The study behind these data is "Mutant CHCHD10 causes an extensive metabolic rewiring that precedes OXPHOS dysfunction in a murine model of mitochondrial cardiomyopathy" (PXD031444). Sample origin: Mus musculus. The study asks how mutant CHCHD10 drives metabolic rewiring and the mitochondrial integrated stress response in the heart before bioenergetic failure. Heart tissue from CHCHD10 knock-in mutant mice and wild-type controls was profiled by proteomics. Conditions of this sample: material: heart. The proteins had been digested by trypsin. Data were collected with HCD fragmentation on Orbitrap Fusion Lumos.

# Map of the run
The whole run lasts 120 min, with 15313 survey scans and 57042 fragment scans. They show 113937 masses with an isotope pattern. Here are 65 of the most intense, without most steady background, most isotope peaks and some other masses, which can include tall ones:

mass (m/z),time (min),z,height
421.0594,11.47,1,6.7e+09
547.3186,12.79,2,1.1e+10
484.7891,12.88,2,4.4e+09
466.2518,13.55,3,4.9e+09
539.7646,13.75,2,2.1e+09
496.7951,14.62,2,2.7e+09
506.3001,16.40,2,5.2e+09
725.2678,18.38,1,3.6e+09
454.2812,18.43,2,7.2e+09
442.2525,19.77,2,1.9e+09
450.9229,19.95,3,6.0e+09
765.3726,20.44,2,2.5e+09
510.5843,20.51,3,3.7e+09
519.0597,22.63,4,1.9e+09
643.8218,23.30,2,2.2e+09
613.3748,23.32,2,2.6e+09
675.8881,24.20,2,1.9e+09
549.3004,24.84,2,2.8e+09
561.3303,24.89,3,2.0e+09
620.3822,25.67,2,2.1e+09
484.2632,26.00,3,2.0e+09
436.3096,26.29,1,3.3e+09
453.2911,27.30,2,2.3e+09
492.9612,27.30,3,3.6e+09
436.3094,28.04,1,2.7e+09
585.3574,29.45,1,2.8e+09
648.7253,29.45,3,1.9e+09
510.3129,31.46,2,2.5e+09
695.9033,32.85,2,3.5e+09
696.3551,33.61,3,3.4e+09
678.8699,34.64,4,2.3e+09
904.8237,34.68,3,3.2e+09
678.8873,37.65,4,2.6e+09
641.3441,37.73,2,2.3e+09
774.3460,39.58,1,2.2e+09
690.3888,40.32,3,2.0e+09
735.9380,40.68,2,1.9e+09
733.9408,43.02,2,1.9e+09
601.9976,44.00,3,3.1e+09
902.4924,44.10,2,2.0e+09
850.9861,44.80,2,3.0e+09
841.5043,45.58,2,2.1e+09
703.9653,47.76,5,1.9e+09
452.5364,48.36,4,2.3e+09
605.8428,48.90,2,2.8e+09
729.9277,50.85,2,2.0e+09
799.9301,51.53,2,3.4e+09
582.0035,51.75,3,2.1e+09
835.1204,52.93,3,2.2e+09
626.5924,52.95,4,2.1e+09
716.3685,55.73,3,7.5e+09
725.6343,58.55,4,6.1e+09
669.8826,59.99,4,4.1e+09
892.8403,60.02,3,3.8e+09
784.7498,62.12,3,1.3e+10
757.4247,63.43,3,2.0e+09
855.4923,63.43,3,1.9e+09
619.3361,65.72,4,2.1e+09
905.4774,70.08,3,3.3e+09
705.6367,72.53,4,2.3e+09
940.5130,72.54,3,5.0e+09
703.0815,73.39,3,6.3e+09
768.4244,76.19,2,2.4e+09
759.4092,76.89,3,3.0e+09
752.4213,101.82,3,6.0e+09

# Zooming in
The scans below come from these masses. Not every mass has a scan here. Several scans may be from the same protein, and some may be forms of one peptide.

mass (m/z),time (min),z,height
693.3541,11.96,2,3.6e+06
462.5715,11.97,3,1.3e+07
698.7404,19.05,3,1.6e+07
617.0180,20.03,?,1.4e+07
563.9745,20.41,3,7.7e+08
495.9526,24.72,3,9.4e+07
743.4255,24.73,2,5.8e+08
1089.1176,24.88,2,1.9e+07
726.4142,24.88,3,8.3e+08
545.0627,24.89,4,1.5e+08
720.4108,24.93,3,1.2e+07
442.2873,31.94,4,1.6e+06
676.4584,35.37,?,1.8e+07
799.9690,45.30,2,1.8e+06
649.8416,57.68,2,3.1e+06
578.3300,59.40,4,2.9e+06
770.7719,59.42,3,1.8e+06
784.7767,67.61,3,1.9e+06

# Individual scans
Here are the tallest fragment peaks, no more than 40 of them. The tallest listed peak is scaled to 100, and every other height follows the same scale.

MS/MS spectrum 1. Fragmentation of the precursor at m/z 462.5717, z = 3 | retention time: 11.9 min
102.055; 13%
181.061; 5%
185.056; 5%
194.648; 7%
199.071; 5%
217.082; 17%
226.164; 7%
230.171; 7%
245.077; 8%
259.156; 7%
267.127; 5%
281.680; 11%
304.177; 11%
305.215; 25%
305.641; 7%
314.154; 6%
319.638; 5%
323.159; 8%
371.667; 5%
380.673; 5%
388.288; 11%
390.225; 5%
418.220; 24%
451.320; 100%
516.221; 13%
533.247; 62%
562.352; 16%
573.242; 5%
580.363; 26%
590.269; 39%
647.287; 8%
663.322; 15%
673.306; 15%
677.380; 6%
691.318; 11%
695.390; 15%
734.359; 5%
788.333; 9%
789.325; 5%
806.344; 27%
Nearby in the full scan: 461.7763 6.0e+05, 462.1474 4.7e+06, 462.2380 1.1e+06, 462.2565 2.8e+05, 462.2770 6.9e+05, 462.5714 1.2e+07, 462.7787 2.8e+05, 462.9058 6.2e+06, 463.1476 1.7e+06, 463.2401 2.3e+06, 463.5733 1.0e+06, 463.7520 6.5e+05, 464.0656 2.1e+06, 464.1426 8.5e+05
Ions assigned: y1+ +K(+304.21) = 451.320; y1++ = 226.164; y2+ +E = 580.363; y3+ +D = 695.390; b2+ +RF = 304.177; b3+ +N = 418.220; b4+ +D = 533.247; b4++ = 267.127; b5+ +G = 590.269; b6+ +T = 691.318; b7+ +D = 806.344; y2-H2O+ = 562.352; y2-H2O++ = 281.680; y3-H2O+ = 677.380; b4-NH3+ = 516.221; b5-NH3+ = 573.242; b6-H2O+ = 673.306; b7-H2O+ = 788.333; a3+ = 390.225; a6+ = 663.322; int. TD-H2O = 199.071; int. TD = 217.082; int. DE = 245.077; imm(E) = 102.055; intact tag = 305.215
Top hit: RFNDGTDEK(+304.21) (prob. 99%)

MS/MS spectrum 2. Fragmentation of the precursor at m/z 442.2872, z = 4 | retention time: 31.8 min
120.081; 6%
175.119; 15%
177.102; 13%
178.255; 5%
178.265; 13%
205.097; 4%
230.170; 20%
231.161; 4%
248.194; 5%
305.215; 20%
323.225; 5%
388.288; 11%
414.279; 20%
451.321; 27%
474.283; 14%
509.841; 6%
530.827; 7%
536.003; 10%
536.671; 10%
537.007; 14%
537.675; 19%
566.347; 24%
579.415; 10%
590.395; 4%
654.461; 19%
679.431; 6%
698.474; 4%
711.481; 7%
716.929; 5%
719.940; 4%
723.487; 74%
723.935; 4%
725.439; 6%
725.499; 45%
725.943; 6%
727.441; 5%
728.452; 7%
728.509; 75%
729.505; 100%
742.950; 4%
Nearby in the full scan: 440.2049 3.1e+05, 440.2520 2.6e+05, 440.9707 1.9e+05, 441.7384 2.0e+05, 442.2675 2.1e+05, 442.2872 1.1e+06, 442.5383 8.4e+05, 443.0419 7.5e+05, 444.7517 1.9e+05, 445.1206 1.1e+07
Ions assigned: y1+ +R = 175.119; y6++ = 509.841; b1++ +(+304.21)-R = 231.161; b6++ = 474.283; b7++ +L = 530.827; y2-NH3+ = 590.395; intact tag = 305.215
Top hit: (+304.21)-RSTVAQLVK(+304.21)R (prob. 80%); else (+304.21)-RTGTVQVLK(+304.21)R (prob. 5%)
More than one peptide fits the precursor and some of the fragments.

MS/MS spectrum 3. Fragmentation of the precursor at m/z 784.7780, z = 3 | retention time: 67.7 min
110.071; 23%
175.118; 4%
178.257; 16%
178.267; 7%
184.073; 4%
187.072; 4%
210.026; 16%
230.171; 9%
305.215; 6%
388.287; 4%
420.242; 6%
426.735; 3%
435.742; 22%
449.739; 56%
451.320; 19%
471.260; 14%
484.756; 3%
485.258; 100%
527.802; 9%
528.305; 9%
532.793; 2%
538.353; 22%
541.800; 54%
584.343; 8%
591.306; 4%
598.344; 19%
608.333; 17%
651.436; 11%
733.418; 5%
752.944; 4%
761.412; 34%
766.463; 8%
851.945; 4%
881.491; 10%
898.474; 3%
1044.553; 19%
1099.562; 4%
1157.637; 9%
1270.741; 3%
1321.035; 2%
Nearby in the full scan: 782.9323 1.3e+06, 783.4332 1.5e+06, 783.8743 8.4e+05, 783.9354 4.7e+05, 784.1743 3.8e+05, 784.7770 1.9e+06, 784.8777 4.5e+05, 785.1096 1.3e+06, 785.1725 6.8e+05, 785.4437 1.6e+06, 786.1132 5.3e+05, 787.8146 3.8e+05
Ions assigned: y1+ +K(+304.21) = 451.320; y2+ +S = 538.353; y3+ +L = 651.436; y4+ +D = 766.463; y5+ +D = 881.491; y6+ +Y = 1044.553; y7+ +I = 1157.637; b1+ +(+304.21)-D = 420.242; b3+ +NG = 591.306; b4+ +K(+42.01) = 761.412; b5+ +H = 898.474; b5++ = 449.739; b6++ +A = 485.258; b7++ +L = 541.800; b8++ +I = 598.344; b7-H2O++ = 532.793; a4+ = 733.418; imm(H) = 110.071; intact tag = 305.215
Top hit: (+304.21)-DNGK(+42.01)HALIIYDDLSK(+304.21) (prob. 90%)

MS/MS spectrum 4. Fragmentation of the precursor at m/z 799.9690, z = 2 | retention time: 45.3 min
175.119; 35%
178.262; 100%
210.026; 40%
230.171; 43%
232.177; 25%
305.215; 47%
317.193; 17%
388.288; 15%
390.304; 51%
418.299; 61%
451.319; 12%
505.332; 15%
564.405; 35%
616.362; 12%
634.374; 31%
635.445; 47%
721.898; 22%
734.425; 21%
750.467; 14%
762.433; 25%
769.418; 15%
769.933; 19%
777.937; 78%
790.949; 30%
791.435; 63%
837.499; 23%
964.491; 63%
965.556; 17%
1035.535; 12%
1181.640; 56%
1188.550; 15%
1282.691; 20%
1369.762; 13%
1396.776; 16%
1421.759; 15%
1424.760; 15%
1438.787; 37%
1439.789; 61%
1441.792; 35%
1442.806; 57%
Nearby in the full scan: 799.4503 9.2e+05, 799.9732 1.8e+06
Ions assigned: y2+ +K(+304.21)L = 564.405; y3+ +A = 635.445; y4+ +D = 750.467; y5+ +S = 837.499; y6+ +Q = 965.556; y8+ +SE = 1181.640; b1+ +(+304.21)-I = 418.299; b2+ +S = 505.332; b3+ +E = 634.374; b4+ +Q = 762.433; b6+ +SD = 964.491; b7+ +A = 1035.535; b8++ +K(+304.21) = 734.425; b3-H2O+ = 616.362; a1+ = 390.304; p-H2O++ = 790.949; intact tag = 305.215
Top hit: (+304.21)-ISEQSDAK(+304.21)L (prob. 99%)

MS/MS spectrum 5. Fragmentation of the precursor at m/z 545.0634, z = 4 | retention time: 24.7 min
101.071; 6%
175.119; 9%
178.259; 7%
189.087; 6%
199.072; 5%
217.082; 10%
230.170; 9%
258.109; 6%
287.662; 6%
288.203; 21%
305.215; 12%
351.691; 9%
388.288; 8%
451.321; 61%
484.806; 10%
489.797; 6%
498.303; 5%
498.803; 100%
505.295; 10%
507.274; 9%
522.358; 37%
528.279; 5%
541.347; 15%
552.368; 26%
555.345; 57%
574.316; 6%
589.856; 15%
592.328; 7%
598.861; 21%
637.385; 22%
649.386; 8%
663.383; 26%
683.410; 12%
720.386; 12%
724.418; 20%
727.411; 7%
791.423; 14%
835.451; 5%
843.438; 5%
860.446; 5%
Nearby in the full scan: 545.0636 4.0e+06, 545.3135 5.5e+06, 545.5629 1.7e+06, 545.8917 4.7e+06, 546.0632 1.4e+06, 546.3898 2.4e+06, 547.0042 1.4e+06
Ions assigned: y1+ +K(+304.21) = 451.321; y2+ +A = 522.358; y3+ +D = 637.385; y4+ +S = 724.418; b2+ +(+304.21)-SD = 507.274; b4++ +GK(+304.21) = 498.803; b5++ +I = 555.345; b6++ +S = 598.861; b7++ +E = 663.383; b8++ +Q = 727.411; y5-NH3+ = 835.451; b4-H2O++ = 489.797; b6-H2O++ = 589.856; int. SE-CO = 189.087; int. SE-H2O = 199.072; int. SE = 217.082; int. EQ = 258.109; imm(Q) = 101.071; intact tag = 305.215
Top hit: (+304.21)-SDGK(+304.21)ISEQSDAK(+304.21) (prob. 99%)

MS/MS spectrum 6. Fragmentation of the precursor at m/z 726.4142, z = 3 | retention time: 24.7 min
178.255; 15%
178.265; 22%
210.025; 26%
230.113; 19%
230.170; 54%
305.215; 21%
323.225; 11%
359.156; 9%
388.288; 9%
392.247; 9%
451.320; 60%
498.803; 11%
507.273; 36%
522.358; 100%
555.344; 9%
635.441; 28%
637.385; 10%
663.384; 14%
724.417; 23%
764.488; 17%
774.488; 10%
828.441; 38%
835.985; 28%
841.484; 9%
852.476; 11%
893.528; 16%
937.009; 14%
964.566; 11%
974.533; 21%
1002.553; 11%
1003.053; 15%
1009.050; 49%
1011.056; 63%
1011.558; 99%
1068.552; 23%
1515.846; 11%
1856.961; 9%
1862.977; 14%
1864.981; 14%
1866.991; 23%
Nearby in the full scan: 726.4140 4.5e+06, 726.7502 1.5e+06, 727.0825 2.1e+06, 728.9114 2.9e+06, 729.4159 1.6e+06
The same neutral mass as scan 5, in a different charge state and at about the same time. The peaks in common include scan 5's b2+, b4++, b5++, b7++, y1+, y2+, y3+ and y4+.
Ions assigned: y1+ +K(+304.21) = 451.320; y2+ +A = 522.358; y3+ +D = 637.385; y4+ +S = 724.417; y5+ +Q = 852.476; y7+ +SE = 1068.552; y10++ +GK(+304.21)I = 835.985; b1+ +(+304.21)-S = 392.247; b2+ +D = 507.273; b4++ +GK(+304.21) = 498.803; b5++ +I = 555.344; b7++ +SE = 663.384; b10++ +QSD = 828.441; intact tag = 305.215
Top hit: (+304.21)-SDGK(+304.21)ISEQSDAK(+304.21) (prob. 99%)

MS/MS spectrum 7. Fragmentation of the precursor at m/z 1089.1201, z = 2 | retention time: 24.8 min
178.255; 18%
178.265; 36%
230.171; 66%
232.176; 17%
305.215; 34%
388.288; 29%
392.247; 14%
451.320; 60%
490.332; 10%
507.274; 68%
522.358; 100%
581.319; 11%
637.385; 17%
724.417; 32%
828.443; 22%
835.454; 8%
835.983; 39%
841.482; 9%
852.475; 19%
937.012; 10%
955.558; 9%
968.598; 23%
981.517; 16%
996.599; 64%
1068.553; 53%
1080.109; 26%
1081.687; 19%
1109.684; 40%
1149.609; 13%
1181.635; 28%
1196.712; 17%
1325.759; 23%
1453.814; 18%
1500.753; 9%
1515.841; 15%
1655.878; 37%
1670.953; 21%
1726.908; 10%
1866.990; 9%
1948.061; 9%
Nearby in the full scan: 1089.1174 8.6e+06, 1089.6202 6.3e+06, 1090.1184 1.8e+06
The same neutral mass as scan 5, at another charge and at about the same time. Shared peaks include scan 5's b2+, y1+, y2+, y3+ and y4+.
Ions assigned: y1+ +K(+304.21) = 451.320; y2+ +A = 522.358; y3+ +D = 637.385; y4+ +S = 724.417; y5+ +Q = 852.475; y6+ +E = 981.517; y7+ +S = 1068.553; y8+ +I = 1181.635; y10+ +GK(+304.21) = 1670.953; y10++ = 835.983; b1+ +(+304.21)-S = 392.247; b2+ +D = 507.274; b4+ +GK(+304.21) = 996.599; b5+ +I = 1109.684; b6+ +S = 1196.712; b7+ +E = 1325.759; b8+ +Q = 1453.814; b10+ +SD = 1655.878; b10++ = 828.443; b11+ +A = 1726.908; y5-NH3+ = 835.454; a4+ = 968.598; a5+ = 1081.687; p-H2O++ = 1080.109; int. GK(+304.21) = 490.332; intact tag = 305.215
Top hit: (+304.21)-SDGK(+304.21)ISEQSDAK(+304.21) (prob. 99%)

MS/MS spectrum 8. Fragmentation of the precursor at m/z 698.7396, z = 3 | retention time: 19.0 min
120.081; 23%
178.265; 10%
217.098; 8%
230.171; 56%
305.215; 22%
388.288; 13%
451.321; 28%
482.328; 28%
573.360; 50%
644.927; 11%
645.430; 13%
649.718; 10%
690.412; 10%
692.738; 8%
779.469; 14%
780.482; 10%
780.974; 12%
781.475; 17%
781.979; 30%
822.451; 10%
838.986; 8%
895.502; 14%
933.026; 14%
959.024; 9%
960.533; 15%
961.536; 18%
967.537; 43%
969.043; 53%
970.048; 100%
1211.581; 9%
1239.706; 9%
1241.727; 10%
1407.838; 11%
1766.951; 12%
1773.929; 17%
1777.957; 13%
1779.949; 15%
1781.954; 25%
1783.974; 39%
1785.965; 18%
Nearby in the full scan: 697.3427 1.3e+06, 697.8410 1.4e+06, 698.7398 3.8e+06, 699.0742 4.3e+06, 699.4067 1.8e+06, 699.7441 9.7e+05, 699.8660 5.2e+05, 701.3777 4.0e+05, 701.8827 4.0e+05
Ions assigned: y1+ +K(+304.21) = 451.321; y7+++ = 573.360; y9+++ +ND = 649.718; b8+ = 1211.581; b9++ +K(+304.21) = 822.451; p-H2O+++ = 692.738; imm(F) = 120.081; intact tag = 305.215
Top hit: FNDGTDEK(+304.21)K(+304.21)K(+304.21) (prob. 35%)

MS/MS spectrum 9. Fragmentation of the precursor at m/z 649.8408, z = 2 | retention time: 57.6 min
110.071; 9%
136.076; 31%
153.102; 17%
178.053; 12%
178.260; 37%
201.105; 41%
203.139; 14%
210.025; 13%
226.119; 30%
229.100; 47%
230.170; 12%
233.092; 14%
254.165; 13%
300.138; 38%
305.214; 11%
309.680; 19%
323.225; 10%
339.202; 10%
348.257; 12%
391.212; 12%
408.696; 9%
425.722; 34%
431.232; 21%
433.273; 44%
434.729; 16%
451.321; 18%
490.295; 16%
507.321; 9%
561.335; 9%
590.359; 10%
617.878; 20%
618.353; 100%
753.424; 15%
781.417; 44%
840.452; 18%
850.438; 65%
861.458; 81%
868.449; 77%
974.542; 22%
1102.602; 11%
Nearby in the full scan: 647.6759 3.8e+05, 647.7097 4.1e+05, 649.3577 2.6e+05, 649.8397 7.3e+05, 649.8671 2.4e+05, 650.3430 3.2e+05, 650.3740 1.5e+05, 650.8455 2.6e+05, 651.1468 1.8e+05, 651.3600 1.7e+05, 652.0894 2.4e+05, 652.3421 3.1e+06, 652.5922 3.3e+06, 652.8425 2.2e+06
Ions assigned: y2+ +AI = 203.139; y4+ +PM = 431.232; b1+ +(+304.21)-Q = 433.273; b2+ +G = 490.295; b3+ +Q = 618.353; b4+ +Y = 781.417; b5+ +S = 868.449; b5-H2O+ = 850.438; a3+ = 590.359; a4+ = 753.424; a5+ = 840.452; int. PM-CO = 201.105; int. PM = 229.100; int. PMA = 300.138; imm(Y) = 136.076; intact tag = 305.214
Top hit: (+304.21)-QGQYSPMAI (prob. 99%)

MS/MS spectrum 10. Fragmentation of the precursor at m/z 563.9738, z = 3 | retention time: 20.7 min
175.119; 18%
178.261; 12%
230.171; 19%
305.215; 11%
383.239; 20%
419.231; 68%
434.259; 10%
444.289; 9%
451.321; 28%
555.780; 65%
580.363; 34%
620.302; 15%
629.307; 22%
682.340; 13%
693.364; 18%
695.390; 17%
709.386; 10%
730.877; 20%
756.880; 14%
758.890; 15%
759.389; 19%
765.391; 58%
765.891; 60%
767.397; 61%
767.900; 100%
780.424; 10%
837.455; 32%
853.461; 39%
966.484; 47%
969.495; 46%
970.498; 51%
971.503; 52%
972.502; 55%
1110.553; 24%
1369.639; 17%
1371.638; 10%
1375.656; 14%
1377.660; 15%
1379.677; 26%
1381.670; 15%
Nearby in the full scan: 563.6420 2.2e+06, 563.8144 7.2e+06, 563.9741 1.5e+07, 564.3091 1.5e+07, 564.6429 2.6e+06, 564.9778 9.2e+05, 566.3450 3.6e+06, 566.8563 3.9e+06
Against scan 1, this peptide measures about 304.21 Da heavier. Recurring here: that scan's y1+, y2+ and y3+. Moved by the same mass, divided by the ion's charge: that scan's b4+ to 837.455, b4++ to 419.231, b7+ to 1110.553.
Ions assigned: y1+ +K(+304.21) = 451.321; y2+ +E = 580.363; y3+ +D = 695.390; y5+ +GT = 853.461; b4+ = 837.455; b4++ = 419.231; b7+ +GTD = 1110.553; b7++ = 555.780; b8++ +E = 620.302; intact tag = 305.215
Top hit: (+304.21)-RFNDGTDEK(+304.21) (prob. 99%)

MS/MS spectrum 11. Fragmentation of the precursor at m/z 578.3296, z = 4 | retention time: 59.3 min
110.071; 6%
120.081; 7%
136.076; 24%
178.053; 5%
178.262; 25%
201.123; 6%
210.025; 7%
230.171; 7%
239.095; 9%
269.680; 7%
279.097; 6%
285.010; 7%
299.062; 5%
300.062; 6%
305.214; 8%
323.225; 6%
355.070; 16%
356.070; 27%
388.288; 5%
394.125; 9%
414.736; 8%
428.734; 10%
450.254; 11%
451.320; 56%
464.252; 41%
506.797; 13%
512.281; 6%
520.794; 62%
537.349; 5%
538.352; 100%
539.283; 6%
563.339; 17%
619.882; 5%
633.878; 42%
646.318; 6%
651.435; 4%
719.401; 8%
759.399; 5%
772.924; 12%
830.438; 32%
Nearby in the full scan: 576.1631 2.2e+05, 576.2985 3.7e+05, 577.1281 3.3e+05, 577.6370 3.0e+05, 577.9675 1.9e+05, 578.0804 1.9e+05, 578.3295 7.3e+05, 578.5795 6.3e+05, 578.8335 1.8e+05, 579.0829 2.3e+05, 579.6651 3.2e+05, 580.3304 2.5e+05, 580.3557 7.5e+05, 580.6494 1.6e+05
Against scan 3, this peptide measures about 42.02 Da lighter. Recurring here: that scan's y1+, y2+ and y3+. Shifted by that mass, divided by the ion's charge: that scan's b4+ to 719.401, b5++ to 428.734, b6++ to 464.252, b7++ to 520.794.
Ions assigned: y1+ +K(+304.21) = 451.320; y2+ +S = 538.352; y2++ = 269.680; y3+ +L = 651.435; b4+ = 719.401; b5++ +H = 428.734; b6++ +A = 464.252; b7++ +L = 520.794; b9++ +II = 633.878; b11++ +YD = 772.924; b12++ +D = 830.438; b7-NH3++ = 512.281; int. LS = 201.123; int. YD = 279.097; int. YDD = 394.125; imm(H) = 110.071; imm(Y) = 136.076; intact tag = 305.214
Top hit: DNGK(+304.21)HALIIYDDLSK(+304.21) (prob. 99%)

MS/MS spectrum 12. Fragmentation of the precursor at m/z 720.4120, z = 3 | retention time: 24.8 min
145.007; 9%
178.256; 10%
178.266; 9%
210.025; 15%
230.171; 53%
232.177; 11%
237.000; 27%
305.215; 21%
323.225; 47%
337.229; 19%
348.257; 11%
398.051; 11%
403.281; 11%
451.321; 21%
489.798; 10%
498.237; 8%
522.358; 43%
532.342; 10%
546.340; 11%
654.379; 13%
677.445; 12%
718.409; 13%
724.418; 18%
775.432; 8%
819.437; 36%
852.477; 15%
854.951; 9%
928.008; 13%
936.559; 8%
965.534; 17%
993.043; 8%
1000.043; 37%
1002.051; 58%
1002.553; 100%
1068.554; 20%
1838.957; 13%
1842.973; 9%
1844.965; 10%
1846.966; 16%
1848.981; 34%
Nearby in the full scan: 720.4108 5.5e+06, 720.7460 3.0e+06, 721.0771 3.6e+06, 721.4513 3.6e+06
Relative to scan 6, the neutral mass is about 18.01 Da lighter. Recurring here: scan 6's y1+, y2+, y4+, y5+ and y7+. Shifted by that mass, divided by the ion's charge: that scan's b4++ to 489.798, b5++ to 546.340, b7++ to 654.379, b10++ to 819.437.
Ions assigned: y1+ +K(+304.21) = 451.321; y2+ +A = 522.358; y4+ +SD = 724.418; y5+ +Q = 852.477; y7+ +SE = 1068.554; b4++ = 489.798; b5++ +I = 546.340; b7++ +SE = 654.379; b8++ +Q = 718.409; b10++ +SD = 819.437; b11++ +A = 854.951; intact tag = 305.215
Top hit: (+304.21)-SD(-18.01)GK(+304.21)ISEQSDAK(+304.21) (prob. 55%); else (+304.21)-S(-18.01)DGK(+304.21)ISEQSDAK(+304.21) (prob. 30%)
The doubt is over which residue is modified.

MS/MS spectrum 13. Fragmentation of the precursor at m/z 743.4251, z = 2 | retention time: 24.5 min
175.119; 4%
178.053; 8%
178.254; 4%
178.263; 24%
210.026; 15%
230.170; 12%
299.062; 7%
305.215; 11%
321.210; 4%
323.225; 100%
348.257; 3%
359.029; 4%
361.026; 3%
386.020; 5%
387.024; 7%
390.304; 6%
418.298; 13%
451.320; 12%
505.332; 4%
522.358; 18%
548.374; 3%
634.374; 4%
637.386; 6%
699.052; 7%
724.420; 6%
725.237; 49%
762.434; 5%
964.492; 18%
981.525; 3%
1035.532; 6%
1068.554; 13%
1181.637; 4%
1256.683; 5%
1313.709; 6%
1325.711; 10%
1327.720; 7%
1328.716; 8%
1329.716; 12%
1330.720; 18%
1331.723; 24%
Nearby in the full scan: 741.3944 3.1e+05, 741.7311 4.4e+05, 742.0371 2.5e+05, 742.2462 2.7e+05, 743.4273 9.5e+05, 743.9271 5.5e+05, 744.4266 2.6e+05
Relative to scan 4, this peptide measures about 113.09 Da lighter. The peaks in common include that scan's b1+, b2+, b3+, b4+, b6+ and b7+. Moved by the same mass: that scan's y2+ to 451.320 (y1+ here), y3+ to 522.358 (y2+ here), y4+ to 637.386 (y3+ here), y5+ to 724.420 (y4+ here), y8+ to 1068.554 (y7+ here).
Ions assigned: y1+ +K(+304.21) = 451.320; y2+ +A = 522.358; y3+ +D = 637.386; y4+ +S = 724.420; y6+ +EQ = 981.525; y7+ +S = 1068.554; b1+ +(+304.21)-I = 418.298; b2+ +S = 505.332; b3+ +E = 634.374; b4+ +Q = 762.434; b6+ +SD = 964.492; b7+ +A = 1035.532; a1+ = 390.304; intact tag = 305.215
Top hit: (+304.21)-ISEQSDAK(+304.21) (prob. 99%)

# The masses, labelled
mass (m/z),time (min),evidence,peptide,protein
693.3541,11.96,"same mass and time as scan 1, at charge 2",RFNDGTDEK(+304.21),Atp5f1a
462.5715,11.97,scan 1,RFNDGTDEK(+304.21),Atp5f1a
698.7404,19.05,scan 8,FNDGTDEK(+304.21)K(+304.21)K(+304.21) (only a guess),"Atp5f1a, if the peptide is right"
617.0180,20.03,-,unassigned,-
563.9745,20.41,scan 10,(+304.21)-RFNDGTDEK(+304.21),Atp5f1a
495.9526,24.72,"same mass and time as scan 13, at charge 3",(+304.21)-ISEQSDAK(+304.21),Atp5f1a
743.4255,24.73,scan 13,(+304.21)-ISEQSDAK(+304.21),Atp5f1a
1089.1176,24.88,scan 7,(+304.21)-SDGK(+304.21)ISEQSDAK(+304.21),Atp5f1a
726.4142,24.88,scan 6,(+304.21)-SDGK(+304.21)ISEQSDAK(+304.21),Atp5f1a
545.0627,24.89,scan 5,(+304.21)-SDGK(+304.21)ISEQSDAK(+304.21),Atp5f1a
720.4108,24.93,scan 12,(+304.21)-SD(-18.01)GK(+304.21)ISEQSDAK(+304.21) (site uncertain),Atp5f1a
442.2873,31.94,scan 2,(+304.21)-RSTVAQLVK(+304.21)R (uncertain),"Atp5f1a, if the peptide is right"
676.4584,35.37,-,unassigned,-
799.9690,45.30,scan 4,(+304.21)-ISEQSDAK(+304.21)L,Atp5f1a
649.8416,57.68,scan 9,(+304.21)-QGQYSPMAI,Atp5f1a
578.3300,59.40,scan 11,DNGK(+304.21)HALIIYDDLSK(+304.21),Atp5f1a
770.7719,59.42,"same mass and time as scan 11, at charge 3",DNGK(+304.21)HALIIYDDLSK(+304.21),Atp5f1a
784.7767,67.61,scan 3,(+304.21)-DNGK(+42.01)HALIIYDDLSK(+304.21),Atp5f1a

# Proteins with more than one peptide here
- Scans 1, 3, 4, 5, 6, 7, 9, 10, 11, 12 and 13: 6 peptides of ATP synthase F(1) complex subunit alpha, mitochondrial (Atp5f1a, Q03265). These scans cover residues 231-239, 302-316, 473-481 and 528-540 of its 553 residues. Scans 2 and 8 may belong here too.